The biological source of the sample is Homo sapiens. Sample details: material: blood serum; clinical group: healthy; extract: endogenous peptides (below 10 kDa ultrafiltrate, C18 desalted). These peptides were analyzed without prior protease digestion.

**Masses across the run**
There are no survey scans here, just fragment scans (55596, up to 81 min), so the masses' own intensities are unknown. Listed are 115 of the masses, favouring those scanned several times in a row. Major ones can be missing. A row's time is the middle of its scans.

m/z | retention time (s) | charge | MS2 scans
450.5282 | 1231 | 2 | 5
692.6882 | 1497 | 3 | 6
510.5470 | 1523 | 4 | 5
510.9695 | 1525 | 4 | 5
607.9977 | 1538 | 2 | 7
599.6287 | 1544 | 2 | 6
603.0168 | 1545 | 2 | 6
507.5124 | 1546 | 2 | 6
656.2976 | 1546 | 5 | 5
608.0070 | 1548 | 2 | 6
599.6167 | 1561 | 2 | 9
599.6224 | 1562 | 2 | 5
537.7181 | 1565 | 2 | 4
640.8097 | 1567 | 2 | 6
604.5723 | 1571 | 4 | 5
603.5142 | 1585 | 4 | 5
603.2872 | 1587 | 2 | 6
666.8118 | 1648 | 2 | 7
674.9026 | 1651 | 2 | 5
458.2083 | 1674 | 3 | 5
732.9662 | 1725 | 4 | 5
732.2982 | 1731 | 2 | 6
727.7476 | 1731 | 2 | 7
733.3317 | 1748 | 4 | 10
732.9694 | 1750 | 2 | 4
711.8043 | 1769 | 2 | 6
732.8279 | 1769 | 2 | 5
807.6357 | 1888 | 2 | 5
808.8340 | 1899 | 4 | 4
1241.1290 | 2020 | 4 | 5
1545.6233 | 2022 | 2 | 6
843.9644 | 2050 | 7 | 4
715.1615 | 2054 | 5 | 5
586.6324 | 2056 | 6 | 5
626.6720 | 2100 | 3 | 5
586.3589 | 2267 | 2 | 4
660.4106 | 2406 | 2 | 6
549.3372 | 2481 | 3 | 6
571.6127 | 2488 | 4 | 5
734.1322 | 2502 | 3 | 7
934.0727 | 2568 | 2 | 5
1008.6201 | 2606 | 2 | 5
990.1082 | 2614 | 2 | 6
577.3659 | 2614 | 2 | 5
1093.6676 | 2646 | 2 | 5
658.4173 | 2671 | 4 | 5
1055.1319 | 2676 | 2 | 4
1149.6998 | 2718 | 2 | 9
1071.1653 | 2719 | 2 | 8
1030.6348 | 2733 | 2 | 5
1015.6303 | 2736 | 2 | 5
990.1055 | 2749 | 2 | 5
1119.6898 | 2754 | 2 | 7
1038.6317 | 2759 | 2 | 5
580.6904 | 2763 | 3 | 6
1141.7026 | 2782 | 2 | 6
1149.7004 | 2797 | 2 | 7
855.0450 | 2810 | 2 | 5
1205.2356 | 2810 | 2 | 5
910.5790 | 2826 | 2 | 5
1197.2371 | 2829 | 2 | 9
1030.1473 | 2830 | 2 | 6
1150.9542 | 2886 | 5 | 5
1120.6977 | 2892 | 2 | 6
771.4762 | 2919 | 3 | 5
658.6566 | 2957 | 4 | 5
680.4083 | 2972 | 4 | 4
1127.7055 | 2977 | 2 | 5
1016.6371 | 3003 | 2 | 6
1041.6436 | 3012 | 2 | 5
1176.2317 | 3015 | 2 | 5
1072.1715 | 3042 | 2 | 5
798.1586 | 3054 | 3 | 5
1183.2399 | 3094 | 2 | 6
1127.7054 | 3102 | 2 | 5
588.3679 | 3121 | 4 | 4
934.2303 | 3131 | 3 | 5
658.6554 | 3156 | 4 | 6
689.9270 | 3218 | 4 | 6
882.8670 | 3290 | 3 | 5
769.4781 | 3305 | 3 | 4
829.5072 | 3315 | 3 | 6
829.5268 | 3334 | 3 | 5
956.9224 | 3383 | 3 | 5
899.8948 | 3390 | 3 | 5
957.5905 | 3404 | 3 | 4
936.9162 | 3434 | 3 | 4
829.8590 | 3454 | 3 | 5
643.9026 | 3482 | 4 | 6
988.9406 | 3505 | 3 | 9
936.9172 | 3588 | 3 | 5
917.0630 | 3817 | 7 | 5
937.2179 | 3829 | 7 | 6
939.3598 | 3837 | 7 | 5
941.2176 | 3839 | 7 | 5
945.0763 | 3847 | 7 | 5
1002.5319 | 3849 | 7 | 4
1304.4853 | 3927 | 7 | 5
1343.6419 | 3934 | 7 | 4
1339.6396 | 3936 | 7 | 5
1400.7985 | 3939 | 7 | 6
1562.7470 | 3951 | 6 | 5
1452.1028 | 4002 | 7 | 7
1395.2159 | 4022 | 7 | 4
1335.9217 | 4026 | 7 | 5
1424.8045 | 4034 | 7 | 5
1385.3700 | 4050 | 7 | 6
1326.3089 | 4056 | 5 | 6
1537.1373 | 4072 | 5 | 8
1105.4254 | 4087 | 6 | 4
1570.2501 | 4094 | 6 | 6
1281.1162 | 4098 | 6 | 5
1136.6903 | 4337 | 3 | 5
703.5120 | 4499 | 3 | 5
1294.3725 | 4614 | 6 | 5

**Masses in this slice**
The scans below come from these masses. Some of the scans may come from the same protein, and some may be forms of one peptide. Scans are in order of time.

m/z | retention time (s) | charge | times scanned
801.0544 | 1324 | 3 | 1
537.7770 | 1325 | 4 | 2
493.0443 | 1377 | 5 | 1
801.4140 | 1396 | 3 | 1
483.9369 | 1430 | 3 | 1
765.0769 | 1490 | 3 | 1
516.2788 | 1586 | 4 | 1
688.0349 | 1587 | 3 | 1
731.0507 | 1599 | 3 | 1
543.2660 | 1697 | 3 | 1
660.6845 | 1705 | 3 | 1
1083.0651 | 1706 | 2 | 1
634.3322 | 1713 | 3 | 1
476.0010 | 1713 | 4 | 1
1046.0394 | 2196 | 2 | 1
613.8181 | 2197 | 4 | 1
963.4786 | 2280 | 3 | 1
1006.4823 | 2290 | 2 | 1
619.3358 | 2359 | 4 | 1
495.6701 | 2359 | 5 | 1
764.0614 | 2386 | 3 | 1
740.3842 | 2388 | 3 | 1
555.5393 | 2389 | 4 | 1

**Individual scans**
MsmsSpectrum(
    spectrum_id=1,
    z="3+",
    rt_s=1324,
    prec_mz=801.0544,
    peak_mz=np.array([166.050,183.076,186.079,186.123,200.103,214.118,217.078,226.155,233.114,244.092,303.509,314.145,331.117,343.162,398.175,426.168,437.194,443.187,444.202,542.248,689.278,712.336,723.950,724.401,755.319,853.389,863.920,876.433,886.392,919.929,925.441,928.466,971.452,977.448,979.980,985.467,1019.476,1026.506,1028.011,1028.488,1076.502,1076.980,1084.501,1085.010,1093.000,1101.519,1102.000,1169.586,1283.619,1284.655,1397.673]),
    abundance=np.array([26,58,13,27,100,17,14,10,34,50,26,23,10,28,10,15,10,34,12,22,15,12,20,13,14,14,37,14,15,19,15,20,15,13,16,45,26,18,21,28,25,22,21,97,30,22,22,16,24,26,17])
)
Peak identities: y2 (233.11), y18^2 (979.98), y20^2 (1101.52), b2 (200.10), b3 (314.15), b4 (443.19), b5 (542.25), b8 (886.39), b16^2 (876.43), b19^2 (1028.01), b20^2 (1085.01), y20-NH3^2 (1093.00), b2-NH3 (183.08), b4-NH3 (426.17), b7-NH3 (755.32), b19-NH3^2 (1019.48), b20-NH3^2 (1076.50), int(NV-CO) (186.12), int(NV) (214.12), int(PK) (226.16), int(NE) (244.09), int(NEV) (343.16)
Proposed peptide: AQNEVTENPKQKIAAESSENVD [90%]
Protein: Leucine-rich repeat flightless-interacting protein 1 (LRRFIP1, Q32MZ4)

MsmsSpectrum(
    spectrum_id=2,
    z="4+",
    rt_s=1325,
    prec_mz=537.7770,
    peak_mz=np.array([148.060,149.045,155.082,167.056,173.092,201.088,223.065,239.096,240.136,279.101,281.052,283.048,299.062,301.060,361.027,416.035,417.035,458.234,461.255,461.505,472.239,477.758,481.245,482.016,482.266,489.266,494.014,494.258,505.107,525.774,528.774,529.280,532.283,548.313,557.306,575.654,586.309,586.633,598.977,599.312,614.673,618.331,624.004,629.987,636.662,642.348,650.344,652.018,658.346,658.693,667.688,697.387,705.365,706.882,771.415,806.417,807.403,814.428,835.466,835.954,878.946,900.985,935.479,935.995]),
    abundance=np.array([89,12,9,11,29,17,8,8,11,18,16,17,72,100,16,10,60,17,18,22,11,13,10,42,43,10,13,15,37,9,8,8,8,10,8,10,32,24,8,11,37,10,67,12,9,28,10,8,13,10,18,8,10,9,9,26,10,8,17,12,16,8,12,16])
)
Peak identities: y1 (148.06), y2 (279.10), b2 (201.09), b5 (586.31), b13^2 (814.43), b14^2 (878.95), b15^3 (624.00), b16^3 (667.69), a2 (173.09)
Proposed peptide: AEKEKEKIEREKEELME [90%]
Protein: Moesin (MSN, P26038)

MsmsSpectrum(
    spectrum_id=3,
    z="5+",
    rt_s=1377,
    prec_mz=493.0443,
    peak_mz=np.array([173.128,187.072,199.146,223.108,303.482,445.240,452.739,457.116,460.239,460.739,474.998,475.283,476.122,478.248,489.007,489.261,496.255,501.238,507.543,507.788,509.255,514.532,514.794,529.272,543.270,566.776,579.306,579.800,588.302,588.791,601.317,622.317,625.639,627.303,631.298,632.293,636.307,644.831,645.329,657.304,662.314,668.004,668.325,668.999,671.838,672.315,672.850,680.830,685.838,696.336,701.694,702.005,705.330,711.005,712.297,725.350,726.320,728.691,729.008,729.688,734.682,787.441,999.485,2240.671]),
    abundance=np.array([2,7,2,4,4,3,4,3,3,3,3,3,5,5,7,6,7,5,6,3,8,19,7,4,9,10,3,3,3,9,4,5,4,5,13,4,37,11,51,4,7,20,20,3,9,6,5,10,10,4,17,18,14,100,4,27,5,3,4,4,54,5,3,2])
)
Peak identities: y4 (460.24), b6 (645.33), b9^2 (509.26), b10^2 (566.78), b11^2 (631.30), b12^2 (680.83), b18^3 (711.01), b19^3 (734.68), b9-H2O (999.49), b12-NH3^2 (672.32)
Proposed peptide: KSREGSRTDDEVVQREEEAIQ [90%]
Protein: Endoplasmin (HSP90B1, P14625)

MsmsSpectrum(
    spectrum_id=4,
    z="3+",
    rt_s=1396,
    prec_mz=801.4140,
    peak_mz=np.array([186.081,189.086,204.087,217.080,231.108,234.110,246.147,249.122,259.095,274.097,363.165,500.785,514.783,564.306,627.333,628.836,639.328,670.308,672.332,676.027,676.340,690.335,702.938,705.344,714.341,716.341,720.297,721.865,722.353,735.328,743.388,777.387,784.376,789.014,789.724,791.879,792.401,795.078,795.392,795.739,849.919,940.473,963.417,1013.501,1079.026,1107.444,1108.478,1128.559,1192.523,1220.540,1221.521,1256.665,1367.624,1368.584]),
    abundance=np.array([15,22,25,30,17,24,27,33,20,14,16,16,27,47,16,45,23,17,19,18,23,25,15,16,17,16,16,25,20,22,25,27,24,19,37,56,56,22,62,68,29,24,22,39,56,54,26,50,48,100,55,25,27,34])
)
Peak identities: y2 (246.15), b9^2 (514.78), b10^2 (564.31), b11 (1256.67), b11^2 (628.84), b12^2 (721.87), b14^2 (849.92), b17^2 (1013.50), b18^2 (1079.03), b19^2 (1128.56), y12-H2O^2 (714.34), b8-NH3 (940.47), b13-NH3^2 (777.39), parent-H2O^3 (795.39), parent-NH3^3 (795.74)
Proposed peptide: ARQKKESEAVEWQQKAQMVQ [90%]
Protein: Moesin (MSN, P26038)

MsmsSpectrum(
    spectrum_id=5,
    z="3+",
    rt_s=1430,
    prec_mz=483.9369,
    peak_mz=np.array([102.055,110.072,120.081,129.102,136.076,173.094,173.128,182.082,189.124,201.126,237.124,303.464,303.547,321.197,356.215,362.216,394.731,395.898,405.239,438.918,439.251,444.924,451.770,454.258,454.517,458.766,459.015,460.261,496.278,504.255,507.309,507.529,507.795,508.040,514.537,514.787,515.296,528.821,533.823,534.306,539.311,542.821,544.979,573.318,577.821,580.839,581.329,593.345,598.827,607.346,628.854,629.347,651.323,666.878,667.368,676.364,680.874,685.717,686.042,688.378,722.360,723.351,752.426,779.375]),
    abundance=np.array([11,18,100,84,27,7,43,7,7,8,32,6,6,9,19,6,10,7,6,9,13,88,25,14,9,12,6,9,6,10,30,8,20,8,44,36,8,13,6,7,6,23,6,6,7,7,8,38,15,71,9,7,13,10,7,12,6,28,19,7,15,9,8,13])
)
Peak identities: y2 (237.12), b5^2 (321.20), b6^2 (394.73), b8^2 (507.31), b9^2 (542.82), b10^2 (607.35), b11^2 (680.87), b9-H2O^2 (533.82), b9-NH3^2 (534.31), b10-NH3^2 (598.83), immonium E (102.06), immonium F (120.08)
Proposed peptide: RLSQRFPKAEFA [99%]
Protein: Albumin (ALB, P02768)

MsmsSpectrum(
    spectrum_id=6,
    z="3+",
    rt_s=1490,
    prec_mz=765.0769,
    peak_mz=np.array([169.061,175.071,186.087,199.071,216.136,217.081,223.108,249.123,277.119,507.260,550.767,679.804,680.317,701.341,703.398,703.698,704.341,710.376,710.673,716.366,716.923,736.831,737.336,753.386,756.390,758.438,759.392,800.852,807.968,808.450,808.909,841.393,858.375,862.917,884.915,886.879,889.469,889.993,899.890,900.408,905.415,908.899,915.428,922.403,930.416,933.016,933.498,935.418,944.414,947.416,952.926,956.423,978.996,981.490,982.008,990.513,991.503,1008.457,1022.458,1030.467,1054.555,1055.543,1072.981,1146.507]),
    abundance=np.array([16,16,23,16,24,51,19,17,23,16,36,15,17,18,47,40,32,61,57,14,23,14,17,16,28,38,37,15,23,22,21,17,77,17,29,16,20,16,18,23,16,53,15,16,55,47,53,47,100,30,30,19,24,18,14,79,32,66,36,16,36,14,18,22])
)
Peak identities: y14^2 (758.44), y15^2 (807.97), y17^2 (933.02), y18^2 (990.51), y19^2 (1054.56), b2 (186.09), y18-NH3^2 (982.01), b2-NH3 (169.06), parent-NH3^3 (759.39)
Proposed peptide: GQKDSYVGDEAQSKRGILTLK [90%]
Protein: Actin, cytoplasmic 2 (ACTG1, P63261) (or a close relative)

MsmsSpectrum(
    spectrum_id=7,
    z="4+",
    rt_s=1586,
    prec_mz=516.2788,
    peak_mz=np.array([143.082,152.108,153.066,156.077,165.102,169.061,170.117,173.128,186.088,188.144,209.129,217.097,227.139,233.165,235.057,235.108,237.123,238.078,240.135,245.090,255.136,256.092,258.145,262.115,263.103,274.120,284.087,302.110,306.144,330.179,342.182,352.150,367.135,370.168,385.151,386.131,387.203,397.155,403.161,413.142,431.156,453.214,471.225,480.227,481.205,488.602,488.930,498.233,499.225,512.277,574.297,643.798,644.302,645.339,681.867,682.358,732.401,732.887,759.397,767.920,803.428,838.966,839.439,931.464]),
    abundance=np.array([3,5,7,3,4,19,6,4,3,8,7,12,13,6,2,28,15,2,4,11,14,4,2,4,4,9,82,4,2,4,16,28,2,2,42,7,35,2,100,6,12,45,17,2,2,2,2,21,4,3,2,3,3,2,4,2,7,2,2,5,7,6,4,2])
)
Peak identities: y12^2 (681.87), y13^2 (732.40), y13^3 (488.60), y14^2 (767.92), y14^3 (512.28), y15^2 (803.43), y16^2 (838.97), y19^3 (645.34), b3 (186.09), y14-NH3^2 (759.40), b9-H2O (682.36)
Proposed peptide: GAGSIAAATGFVKKDQLGKNE [90%]
Protein: Alpha-synuclein (SNCA, P37840)

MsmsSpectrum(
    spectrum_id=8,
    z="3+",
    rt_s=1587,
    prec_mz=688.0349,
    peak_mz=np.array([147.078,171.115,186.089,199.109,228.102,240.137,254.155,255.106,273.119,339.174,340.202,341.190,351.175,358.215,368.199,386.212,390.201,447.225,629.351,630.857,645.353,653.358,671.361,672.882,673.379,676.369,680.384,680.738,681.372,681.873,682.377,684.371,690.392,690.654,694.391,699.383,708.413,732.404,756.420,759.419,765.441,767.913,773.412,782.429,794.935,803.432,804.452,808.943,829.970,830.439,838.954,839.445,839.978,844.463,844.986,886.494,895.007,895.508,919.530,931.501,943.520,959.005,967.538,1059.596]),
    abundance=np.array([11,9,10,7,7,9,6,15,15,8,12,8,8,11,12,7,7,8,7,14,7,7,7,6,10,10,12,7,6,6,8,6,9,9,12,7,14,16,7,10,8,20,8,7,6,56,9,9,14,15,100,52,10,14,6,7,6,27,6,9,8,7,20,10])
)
Same neutral mass as scan 7, in a different charge state and at about the same time. Shared peaks include scan 7's b3, y12^2, y13^2, y14^2, y15^2, y16^2 and y19^3.
Peak identities: y3 (390.20), y4 (447.23), y8 (931.50), y9 (1059.60), y11^2 (653.36), y12^2 (681.87), y13^2 (732.40), y14^2 (767.91), y15^2 (803.43), y16^2 (838.95), y17^2 (895.51), y19^2 (967.54), y19^3 (645.35), b3 (186.09), b4 (273.12), b5 (386.21), y12-H2O^2 (672.88), y14-NH3^2 (759.42), y15-NH3^2 (794.94), y16-NH3^2 (830.44), y17-H2O^2 (886.49), y19-NH3^2 (959.01), b4-H2O (255.11), b5-H2O (368.20), parent-NH3^3 (682.38), int(LG) (171.12), y12-H2O^2 iso1 (673.38)
Proposed peptide: GAGSIAAATGFVKKDQLGKNE [99%]
Protein: Alpha-synuclein (SNCA, P37840)

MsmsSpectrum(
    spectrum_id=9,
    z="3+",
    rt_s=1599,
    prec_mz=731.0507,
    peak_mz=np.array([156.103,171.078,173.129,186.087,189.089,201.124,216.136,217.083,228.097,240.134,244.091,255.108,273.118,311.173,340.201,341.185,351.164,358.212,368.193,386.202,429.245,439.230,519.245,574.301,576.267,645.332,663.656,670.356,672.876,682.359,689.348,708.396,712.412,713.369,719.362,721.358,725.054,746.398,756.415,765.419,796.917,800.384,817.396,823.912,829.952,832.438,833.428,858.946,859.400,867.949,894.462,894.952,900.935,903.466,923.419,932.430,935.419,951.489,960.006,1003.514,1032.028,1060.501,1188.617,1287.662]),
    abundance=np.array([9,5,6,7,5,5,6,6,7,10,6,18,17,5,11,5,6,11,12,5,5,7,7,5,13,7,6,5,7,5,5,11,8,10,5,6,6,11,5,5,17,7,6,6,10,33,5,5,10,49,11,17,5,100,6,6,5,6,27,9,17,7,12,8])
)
Relative to scan 7, this peptide measures about 129.04 Da heavier. Shared peaks include that scan's b3. Shifted by that mass, divided by the ion's charge: that scan's y12^2 to 746.40 (y13^2 here), y13^2 to 796.92 (y14^2 here), y14^2 to 832.44 (y15^2 here), y15^2 to 867.95 (y16^2 here).
Peak identities: y4 (519.25), y5 (576.27), y6 (689.35), y7 (817.40), y8 (932.43), y10 (1188.62), y13^2 (746.40), y14^2 (796.92), y15^2 (832.44), y16^2 (867.95), y17^2 (903.47), y18^2 (960.01), y20^2 (1032.03), b3 (186.09), b4 (273.12), b5 (386.20), b12 (1003.51), y7-NH3 (800.38), y15-NH3^2 (823.91), y16-H2O^2 (858.95), y17-H2O^2 (894.46), y17-NH3^2 (894.95), y18-NH3^2 (951.49), b4-H2O (255.11), b5-H2O (368.19), b6-H2O (439.23), b9-H2O (682.36), parent-H2O^3 (725.05), int(SI-CO) (173.13), int(SI) (201.12), int(DQ) (244.09)
Proposed peptide: GAGSIAAATGFVKKDQLGKNEE [99%]
Protein: Alpha-synuclein (SNCA, P37840)

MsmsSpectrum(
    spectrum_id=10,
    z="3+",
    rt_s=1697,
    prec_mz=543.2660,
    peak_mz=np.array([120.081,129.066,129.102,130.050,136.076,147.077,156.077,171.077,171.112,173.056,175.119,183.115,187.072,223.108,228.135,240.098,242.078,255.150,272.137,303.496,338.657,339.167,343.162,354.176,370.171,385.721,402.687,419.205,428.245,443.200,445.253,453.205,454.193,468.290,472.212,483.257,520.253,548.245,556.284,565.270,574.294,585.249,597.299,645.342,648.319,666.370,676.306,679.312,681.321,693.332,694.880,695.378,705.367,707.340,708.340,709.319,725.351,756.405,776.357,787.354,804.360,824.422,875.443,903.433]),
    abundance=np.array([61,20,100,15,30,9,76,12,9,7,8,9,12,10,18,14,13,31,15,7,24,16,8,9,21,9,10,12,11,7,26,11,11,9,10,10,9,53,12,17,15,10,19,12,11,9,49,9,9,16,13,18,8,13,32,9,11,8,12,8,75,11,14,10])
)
Peak identities: y1 (156.08), y3 (370.17), y4 (483.26), y5 (597.30), y6 (725.35), y7 (824.42), b2 (272.14), b3 (419.21), b4 (548.25), b5 (676.31), b5^2 (338.66), b6 (804.36), b6^2 (402.69), b7 (903.43), y6-H2O (707.34), y6-NH3 (708.34), y6-H2O^2 (354.18), a4 (520.25), a7 (875.44), int(QV) (228.14), int(NLD) (343.16), immonium F (120.08)
Proposed peptide: DRFEQQVQNLDVH [99%]
Protein: Charged multivesicular body protein 1a (CHMP1A, Q9HD42)

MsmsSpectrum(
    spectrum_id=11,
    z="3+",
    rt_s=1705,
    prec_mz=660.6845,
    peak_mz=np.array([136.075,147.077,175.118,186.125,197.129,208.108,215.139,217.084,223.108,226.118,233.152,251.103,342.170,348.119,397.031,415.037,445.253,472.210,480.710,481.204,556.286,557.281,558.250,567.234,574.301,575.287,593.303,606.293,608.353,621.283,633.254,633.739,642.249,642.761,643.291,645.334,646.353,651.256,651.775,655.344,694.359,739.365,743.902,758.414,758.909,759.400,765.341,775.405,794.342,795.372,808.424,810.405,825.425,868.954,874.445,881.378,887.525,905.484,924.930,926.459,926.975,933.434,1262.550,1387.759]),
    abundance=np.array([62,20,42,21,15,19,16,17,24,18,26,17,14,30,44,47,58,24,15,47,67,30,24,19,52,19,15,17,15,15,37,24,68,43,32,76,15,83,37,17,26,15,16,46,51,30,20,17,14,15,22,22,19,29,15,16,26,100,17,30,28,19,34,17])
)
Peak identities: y2 (233.15), y11^2 (608.35), y13 (1387.76), y14^2 (743.90), y16^2 (868.95), y17^2 (926.46), b5 (593.30), b7 (765.34), b16^2 (874.45), y2-H2O (215.14), b2-H2O (226.12), b5-H2O (575.29), immonium Y (136.08)
Proposed peptide: KDSYVGDEAQSKRGILTL [90%]
Protein: Actin, cytoplasmic 2 (ACTG1, P63261) (or a close relative)

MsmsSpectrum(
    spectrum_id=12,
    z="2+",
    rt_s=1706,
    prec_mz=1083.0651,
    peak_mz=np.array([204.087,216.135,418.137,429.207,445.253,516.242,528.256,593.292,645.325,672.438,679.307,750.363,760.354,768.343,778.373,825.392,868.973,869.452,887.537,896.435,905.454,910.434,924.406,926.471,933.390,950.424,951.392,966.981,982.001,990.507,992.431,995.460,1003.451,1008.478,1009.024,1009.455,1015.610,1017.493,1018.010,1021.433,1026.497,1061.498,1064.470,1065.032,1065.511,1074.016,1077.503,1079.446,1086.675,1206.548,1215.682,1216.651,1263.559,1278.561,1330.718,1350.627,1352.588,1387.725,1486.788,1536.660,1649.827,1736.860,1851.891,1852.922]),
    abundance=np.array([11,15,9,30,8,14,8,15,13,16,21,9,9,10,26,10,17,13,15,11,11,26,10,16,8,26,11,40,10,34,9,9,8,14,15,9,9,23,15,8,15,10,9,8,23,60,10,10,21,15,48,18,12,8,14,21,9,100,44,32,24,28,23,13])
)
Relative to scan 6, this peptide measures about 128.09 Da lighter. Shifted by that mass, divided by the ion's charge: scan 6's y17^2 to 868.97 (y16^2 here), y18^2 to 926.47 (y17^2 here), y19^2 to 990.51 (y18^2 here).
Peak identities: y6 (672.44), y9 (1015.61), y10 (1086.68), y11 (1215.68), y12 (1330.72), y16^2 (868.97), y17^2 (926.47), y18^2 (990.51), b4 (429.21), b5 (516.24), b6 (679.31), b7 (778.37), b9 (950.42), b10 (1079.45), b12 (1278.56), b15^2 (825.39), b17^2 (910.43), b18^2 (966.98), y18-NH3^2 (982.00), b7-H2O (760.35), b9-NH3 (933.39)
Proposed peptide: GQKDSYVGDEAQSKRGILTL [99%]
Protein: Actin, cytoplasmic 2 (ACTG1, P63261) (or a close relative)

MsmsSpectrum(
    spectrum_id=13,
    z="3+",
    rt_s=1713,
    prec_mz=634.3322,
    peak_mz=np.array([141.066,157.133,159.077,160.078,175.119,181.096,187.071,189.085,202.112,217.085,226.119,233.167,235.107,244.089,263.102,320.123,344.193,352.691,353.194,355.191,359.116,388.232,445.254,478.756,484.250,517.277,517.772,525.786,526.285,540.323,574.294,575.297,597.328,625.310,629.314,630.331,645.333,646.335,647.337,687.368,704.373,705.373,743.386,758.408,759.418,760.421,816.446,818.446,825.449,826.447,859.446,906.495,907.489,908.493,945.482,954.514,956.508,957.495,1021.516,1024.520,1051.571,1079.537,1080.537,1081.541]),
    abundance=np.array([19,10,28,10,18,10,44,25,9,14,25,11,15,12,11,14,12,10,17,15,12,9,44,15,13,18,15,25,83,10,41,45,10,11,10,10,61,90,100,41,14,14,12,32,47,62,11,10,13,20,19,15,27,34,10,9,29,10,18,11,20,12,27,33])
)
Peak identities: y6 (687.37), y6^2 (344.19), y7 (758.41), y8 (859.45), y9 (956.51), y9^2 (478.76), b4 (517.28), b6 (816.45), b7 (945.48), b8-H2O (1024.52), b11-H2O^2 (647.34)
Proposed peptide: TTKWLWEPTAPEKGKE [90%]
Protein: Testis-expressed protein 264 (TEX264, Q9Y6I9)

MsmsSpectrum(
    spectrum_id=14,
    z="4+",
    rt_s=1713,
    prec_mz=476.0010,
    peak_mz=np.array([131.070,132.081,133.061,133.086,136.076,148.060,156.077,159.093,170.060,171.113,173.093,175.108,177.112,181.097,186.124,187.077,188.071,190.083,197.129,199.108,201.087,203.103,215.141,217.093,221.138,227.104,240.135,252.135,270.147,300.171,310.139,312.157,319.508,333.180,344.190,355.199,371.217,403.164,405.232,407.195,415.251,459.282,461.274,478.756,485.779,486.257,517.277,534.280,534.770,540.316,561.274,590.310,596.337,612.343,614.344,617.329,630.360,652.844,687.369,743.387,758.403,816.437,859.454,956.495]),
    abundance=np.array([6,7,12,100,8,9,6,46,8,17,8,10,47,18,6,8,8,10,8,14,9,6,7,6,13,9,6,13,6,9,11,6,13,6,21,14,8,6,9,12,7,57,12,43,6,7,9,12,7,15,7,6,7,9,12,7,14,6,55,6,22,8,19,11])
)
The same neutral mass as scan 13, in a different charge state and at about the same time. Shared peaks include that scan's b4, b6, y6, y6^2, y7, y8, y9 and y9^2.
Peak identities: y1 (148.06), y3 (333.18), y4 (461.27), y5 (590.31), y6 (687.37), y6^2 (344.19), y7 (758.40), y8 (859.45), y9 (956.50), y9^2 (478.76), y9^3 (319.51), b2 (203.10), b4 (517.28), b5 (630.36), b6 (816.44), y10-H2O^2 (534.28), y10-NH3^2 (534.77), b5-H2O (612.34), a2 (175.11), int(PTA-H2O) (252.14), int(PTA) (270.15), int(PEK) (355.20), int(PEKGK) (540.32), int(KWLW) (614.34), immonium W (159.09)
Proposed peptide: TTKWLWEPTAPEKGKE [99%]
Protein: Testis-expressed protein 264 (TEX264, Q9Y6I9)

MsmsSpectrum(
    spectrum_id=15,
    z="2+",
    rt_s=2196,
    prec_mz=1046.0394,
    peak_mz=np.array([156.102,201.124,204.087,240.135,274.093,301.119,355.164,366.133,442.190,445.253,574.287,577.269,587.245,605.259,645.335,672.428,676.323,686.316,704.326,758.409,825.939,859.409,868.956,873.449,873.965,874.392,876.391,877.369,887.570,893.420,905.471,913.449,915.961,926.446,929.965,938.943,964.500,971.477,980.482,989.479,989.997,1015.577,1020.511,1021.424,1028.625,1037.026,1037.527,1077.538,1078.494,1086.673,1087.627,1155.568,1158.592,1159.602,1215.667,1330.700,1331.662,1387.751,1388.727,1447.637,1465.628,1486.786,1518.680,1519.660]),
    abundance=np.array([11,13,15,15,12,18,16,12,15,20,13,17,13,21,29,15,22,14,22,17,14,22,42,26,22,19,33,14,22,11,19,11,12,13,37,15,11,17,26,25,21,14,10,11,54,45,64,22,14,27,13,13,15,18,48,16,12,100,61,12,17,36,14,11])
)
Relative to scan 12, the neutral mass is about 74.05 Da lighter. Recurring here: scan 12's y6, y10 and y16^2. Moved by the same mass, divided by the ion's charge: that scan's b4 to 355.16 (b3 here), b5 to 442.19 (b4 here), b6 to 605.26 (b5 here), b7 to 704.33 (b6 here), b18^2 to 929.97 (b17^2 here).
Peak identities: y6 (672.43), y8 (887.57), y10 (1086.67), y13 (1387.75), y16^2 (868.96), b2 (240.14), b3 (355.16), b4 (442.19), b5 (605.26), b6 (704.33), b17^2 (929.97), b18^2 (980.48), b5-H2O (587.25), b6-H2O (686.32), b18-H2O^2 (971.48), parent-H2O^2 (1037.03), parent-NH3^2 (1037.53)
Proposed peptide: [Gln->pyro-Glu]-QKDSYVGDEAQSKRGILTL [99%]
Protein: Actin, cytoplasmic 2 (ACTG1, P63261) (or a close relative)

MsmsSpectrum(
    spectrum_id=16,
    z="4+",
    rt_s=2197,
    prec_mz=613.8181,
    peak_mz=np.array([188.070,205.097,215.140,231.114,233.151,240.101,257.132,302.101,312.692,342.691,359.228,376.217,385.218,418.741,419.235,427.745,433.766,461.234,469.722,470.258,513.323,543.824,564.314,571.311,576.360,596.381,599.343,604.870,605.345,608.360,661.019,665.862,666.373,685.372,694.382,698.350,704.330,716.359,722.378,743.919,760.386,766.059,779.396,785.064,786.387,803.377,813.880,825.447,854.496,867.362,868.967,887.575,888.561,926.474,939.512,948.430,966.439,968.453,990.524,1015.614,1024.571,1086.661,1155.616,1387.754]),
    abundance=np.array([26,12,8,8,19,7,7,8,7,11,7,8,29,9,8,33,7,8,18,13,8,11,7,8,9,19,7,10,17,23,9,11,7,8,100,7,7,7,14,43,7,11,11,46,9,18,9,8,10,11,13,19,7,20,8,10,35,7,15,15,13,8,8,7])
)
Relative to scan 12, this peptide measures about 287.13 Da heavier. Shared peaks include that scan's y9, y10, y16^2, y17^2 and y18^2. Moved by the same mass: scan 12's b5 to 803.38 (b8 here), b6 to 966.44 (b9 here).
Peak identities: y2 (233.15), y8 (887.58), y9 (1015.61), y10 (1086.66), y11^2 (608.36), y12^2 (665.86), y13 (1387.75), y13^2 (694.38), y14^2 (743.92), y15^2 (825.45), y16^2 (868.97), y17^2 (926.47), y18^2 (990.52), y20^3 (722.38), y21^3 (766.06), y22^3 (785.06), b8 (803.38), b9 (966.44), y2-H2O (215.14), y11-H2O^2 (599.34), y13-H2O^2 (685.37), b9-H2O (948.43), int(GDE) (302.10)
Proposed peptide: VGMGQKDSYVGDEAQSKRGILTL [99%]
Protein: Actin, cytoplasmic 2 (ACTG1, P63261) (or a close relative)

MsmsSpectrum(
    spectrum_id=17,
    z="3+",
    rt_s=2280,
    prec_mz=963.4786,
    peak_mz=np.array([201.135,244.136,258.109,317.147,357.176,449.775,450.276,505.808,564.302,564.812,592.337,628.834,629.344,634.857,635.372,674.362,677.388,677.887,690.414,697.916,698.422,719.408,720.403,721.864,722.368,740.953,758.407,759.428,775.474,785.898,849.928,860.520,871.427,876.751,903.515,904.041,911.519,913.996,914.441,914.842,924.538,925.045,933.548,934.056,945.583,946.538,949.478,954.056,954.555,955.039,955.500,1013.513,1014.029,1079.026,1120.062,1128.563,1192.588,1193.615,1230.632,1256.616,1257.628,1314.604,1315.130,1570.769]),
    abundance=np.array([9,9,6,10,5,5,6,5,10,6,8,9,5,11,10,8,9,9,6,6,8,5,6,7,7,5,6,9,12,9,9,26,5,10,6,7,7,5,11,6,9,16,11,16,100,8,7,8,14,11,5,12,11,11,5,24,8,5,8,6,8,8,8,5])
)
Compared with scan 4, the neutral mass is about 486.19 Da heavier. The peaks in common include that scan's b10^2, b11^2, b12^2, b14^2, b17^2, b18^2 and b19^2.
Peak identities: b10^2 (564.30), b11^2 (628.83), b12^2 (721.86), b13 (1570.77), b13^2 (785.90), b14^2 (849.93), b16^2 (949.48), b17^2 (1013.51), b18^2 (1079.03), b19^2 (1128.56), b20^2 (1192.59), b22^2 (1314.60), b19-NH3^2 (1120.06), b12^2 iso1 (722.37)
Proposed peptide: ARQKKESEAVEWQQKAQMVQEDLE [90%]
Protein: Moesin (MSN, P26038)

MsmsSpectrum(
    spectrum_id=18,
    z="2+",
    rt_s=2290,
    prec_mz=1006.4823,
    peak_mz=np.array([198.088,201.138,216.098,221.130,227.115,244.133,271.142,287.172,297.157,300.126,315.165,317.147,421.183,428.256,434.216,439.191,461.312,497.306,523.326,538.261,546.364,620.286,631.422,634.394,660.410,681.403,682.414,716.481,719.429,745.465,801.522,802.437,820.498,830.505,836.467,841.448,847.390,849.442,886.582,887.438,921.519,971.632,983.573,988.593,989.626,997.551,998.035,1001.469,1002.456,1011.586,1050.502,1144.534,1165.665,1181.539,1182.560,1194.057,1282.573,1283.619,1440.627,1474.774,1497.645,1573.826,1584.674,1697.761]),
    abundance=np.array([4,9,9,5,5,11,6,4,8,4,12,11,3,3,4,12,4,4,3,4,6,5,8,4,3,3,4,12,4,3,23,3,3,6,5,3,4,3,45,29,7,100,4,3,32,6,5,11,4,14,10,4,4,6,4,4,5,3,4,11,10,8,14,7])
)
Peak identities: y3 (434.22), y5 (620.29), y8 (887.44), y9 (1050.50), y10 (1181.54), y11 (1282.57), b2 (216.10), b3 (315.17), b4 (428.26), b2-H2O (198.09), b3-H2O (297.16), a3 (287.17)
Proposed peptide: NTVLSGGTTMYPGIADRMQ [99%]
Protein: Actin, cytoplasmic 2 (ACTG1, P63261) (or a close relative)

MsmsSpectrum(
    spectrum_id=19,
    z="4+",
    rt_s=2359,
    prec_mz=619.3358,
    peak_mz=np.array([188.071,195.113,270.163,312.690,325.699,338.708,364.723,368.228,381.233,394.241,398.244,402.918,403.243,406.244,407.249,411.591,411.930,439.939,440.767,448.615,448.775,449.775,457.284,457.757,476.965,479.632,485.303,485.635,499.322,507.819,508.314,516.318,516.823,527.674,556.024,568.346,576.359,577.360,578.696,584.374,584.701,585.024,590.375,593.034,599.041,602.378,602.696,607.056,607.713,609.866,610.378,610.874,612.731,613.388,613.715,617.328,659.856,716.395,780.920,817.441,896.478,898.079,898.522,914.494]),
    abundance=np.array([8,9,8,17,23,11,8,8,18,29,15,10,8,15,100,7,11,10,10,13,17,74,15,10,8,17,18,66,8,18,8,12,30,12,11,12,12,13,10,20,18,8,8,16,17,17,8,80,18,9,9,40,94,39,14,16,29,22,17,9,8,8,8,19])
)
Peak identities: y5 (617.33), y6 (716.40), y7 (817.44), y8 (914.49), b12^2 (659.86), b14^2 (780.92), y8-H2O (896.48)
Proposed peptide: NGKHVPRAVMIDLEPTVVDEVR [60%]; alternatively another sequence or form [40%]
Protein: Tubulin alpha-8 chain (TUBA8, Q9NY65), if the peptide is right

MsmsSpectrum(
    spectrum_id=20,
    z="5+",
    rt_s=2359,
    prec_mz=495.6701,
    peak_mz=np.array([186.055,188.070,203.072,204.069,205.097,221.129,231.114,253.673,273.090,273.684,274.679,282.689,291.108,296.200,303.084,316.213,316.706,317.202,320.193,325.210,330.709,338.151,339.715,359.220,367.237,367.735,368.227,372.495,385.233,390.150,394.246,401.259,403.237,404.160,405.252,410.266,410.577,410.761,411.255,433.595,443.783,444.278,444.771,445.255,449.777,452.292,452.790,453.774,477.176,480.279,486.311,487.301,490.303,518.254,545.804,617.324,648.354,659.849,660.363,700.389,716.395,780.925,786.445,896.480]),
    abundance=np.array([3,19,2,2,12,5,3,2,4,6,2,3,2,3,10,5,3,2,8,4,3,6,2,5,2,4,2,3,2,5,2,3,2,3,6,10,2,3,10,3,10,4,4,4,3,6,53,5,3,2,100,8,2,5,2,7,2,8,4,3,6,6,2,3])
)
Peak identities: y3 (403.24), y4 (518.25), y5 (617.32), y6 (716.40), b9^2 (480.28), b10^2 (545.80), b12^2 (659.85), b14^2 (780.93), y8-H2O (896.48)
Proposed peptide: NGKHVPRAVMIDLEPTVVDEVR [90%]
Protein: Tubulin alpha-8 chain (TUBA8, Q9NY65)

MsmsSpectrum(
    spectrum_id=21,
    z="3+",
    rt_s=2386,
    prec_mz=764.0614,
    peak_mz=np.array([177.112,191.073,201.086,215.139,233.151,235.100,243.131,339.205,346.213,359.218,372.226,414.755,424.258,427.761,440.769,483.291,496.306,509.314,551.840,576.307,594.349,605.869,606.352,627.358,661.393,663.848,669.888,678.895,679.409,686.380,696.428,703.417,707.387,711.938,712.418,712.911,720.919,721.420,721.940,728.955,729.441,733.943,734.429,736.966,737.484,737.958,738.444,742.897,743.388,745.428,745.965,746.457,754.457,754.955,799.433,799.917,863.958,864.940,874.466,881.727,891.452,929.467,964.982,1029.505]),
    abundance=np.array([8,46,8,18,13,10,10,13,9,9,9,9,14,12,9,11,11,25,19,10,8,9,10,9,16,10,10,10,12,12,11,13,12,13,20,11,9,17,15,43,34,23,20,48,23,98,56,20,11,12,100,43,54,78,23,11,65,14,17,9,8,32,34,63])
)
Peak identities: y2 (233.15), b12^2 (707.39), b13^2 (742.90), b14^2 (799.43), b15^2 (863.96), b16^2 (929.47), b17^2 (964.98), b18^2 (1029.51), y2-H2O (215.14)
Proposed peptide: ASRDQKKTQEQLALEMAELT [90%]
Protein: Moesin (MSN, P26038)

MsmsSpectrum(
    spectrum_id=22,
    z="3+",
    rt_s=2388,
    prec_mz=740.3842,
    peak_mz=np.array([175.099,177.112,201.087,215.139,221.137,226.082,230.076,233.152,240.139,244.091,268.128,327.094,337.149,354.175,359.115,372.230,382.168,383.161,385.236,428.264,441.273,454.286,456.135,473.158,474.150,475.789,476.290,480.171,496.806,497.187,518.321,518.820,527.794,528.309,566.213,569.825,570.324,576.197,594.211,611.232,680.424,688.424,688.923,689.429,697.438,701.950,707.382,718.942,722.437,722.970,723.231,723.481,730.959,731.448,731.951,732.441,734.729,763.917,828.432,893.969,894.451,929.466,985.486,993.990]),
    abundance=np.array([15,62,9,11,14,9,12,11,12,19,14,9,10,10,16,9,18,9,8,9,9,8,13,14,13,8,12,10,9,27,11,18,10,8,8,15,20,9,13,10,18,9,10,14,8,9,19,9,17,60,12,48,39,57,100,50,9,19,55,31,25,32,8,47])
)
Against scan 21, the neutral mass is about 71.03 Da lighter. Recurring here: scan 21's y2. Moved by the same mass, divided by the ion's charge: scan 21's b13^2 to 707.38 (b12^2 here), b14^2 to 763.92 (b13^2 here), b15^2 to 828.43 (b14^2 here), b16^2 to 893.97 (b15^2 here), b17^2 to 929.47 (b16^2 here).
Peak identities: y2 (233.15), b12^2 (707.38), b13^2 (763.92), b14^2 (828.43), b15^2 (893.97), b16^2 (929.47), b17^2 (993.99), y2-H2O (215.14), b17-NH3^2 (985.49)
Proposed peptide: SRDQKKTQEQLALEMAELT [90%]
Protein: Moesin (MSN, P26038)

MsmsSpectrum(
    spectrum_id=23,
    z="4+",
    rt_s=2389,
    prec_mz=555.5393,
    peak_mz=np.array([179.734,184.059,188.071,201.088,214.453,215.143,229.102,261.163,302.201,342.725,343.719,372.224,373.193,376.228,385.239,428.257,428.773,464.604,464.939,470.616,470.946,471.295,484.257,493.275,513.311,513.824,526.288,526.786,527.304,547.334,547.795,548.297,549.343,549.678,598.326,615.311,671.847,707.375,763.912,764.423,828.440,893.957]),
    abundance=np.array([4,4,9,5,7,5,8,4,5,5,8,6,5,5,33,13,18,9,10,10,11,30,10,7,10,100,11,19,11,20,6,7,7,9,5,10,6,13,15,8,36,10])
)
The same neutral mass as scan 22, in a different charge state and at about the same time. Recurring here: scan 22's b12^2, b13^2, b14^2 and b15^2.
Peak identities: b5 (615.31), b11^2 (671.85), b12^2 (707.38), b13^2 (763.91), b14^2 (828.44), b15^2 (893.96), y2-H2O (215.14)
Proposed peptide: SRDQKKTQEQLALEMAELT [90%]
Protein: Moesin (MSN, P26038)

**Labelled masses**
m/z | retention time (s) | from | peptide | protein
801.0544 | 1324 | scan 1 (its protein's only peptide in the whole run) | AQNEVTENPKQKIAAESSENVD | LRRFIP1 (rests on one peptide)
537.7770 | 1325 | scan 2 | AEKEKEKIEREKEELME | MSN
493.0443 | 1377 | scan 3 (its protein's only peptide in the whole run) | KSREGSRTDDEVVQREEEAIQ | HSP90B1 (rests on one peptide)
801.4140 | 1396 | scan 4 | ARQKKESEAVEWQQKAQMVQ | MSN
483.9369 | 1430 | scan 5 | RLSQRFPKAEFA | ALB
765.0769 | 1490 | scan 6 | GQKDSYVGDEAQSKRGILTLK | ACTG1 (or a close relative)
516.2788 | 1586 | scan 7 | GAGSIAAATGFVKKDQLGKNE | SNCA
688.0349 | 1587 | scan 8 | GAGSIAAATGFVKKDQLGKNE | SNCA
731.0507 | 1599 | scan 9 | GAGSIAAATGFVKKDQLGKNEE | SNCA
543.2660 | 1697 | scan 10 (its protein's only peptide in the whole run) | DRFEQQVQNLDVH | CHMP1A (rests on one peptide)
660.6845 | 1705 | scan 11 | KDSYVGDEAQSKRGILTL | ACTG1 (or a close relative)
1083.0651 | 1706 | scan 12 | GQKDSYVGDEAQSKRGILTL | ACTG1 (or a close relative)
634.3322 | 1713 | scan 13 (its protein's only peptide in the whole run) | TTKWLWEPTAPEKGKE | TEX264 (rests on one peptide)
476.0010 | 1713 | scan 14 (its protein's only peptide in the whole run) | TTKWLWEPTAPEKGKE | TEX264 (rests on one peptide)
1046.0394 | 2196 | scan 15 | [Gln->pyro-Glu]-QKDSYVGDEAQSKRGILTL | ACTG1 (or a close relative)
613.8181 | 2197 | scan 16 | VGMGQKDSYVGDEAQSKRGILTL | ACTG1 (or a close relative)
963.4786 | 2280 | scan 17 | ARQKKESEAVEWQQKAQMVQEDLE | MSN
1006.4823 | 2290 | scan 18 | NTVLSGGTTMYPGIADRMQ | ACTG1 (or a close relative)
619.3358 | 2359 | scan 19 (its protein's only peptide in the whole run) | NGKHVPRAVMIDLEPTVVDEVR (uncertain) | TUBA8, if the peptide is right (rests on one peptide)
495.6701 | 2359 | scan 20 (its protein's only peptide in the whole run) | NGKHVPRAVMIDLEPTVVDEVR | TUBA8 (rests on one peptide)
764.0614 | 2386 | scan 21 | ASRDQKKTQEQLALEMAELT | MSN
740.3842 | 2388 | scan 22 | SRDQKKTQEQLALEMAELT | MSN
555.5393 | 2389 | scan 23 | SRDQKKTQEQLALEMAELT | MSN

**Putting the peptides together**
- Scans 2, 4, 17, 21, 22 and 23: 5 peptides of Moesin (MSN, P26038). These scans cover residues 333-349, 406-425 and 434-457 of its 577 residues.
- Scans 6, 11, 12, 15, 16 and 18: 6 peptides of Actin, cytoplasmic 2 (ACTG1, P63261). These scans cover residues 45-68 and 296-314 of its 375 residues. Each could also come from a close relative.
- Scans 7, 8 and 9: 2 peptides of Alpha-synuclein (SNCA, P37840). These scans cover residues 84-105 of its 140 residues.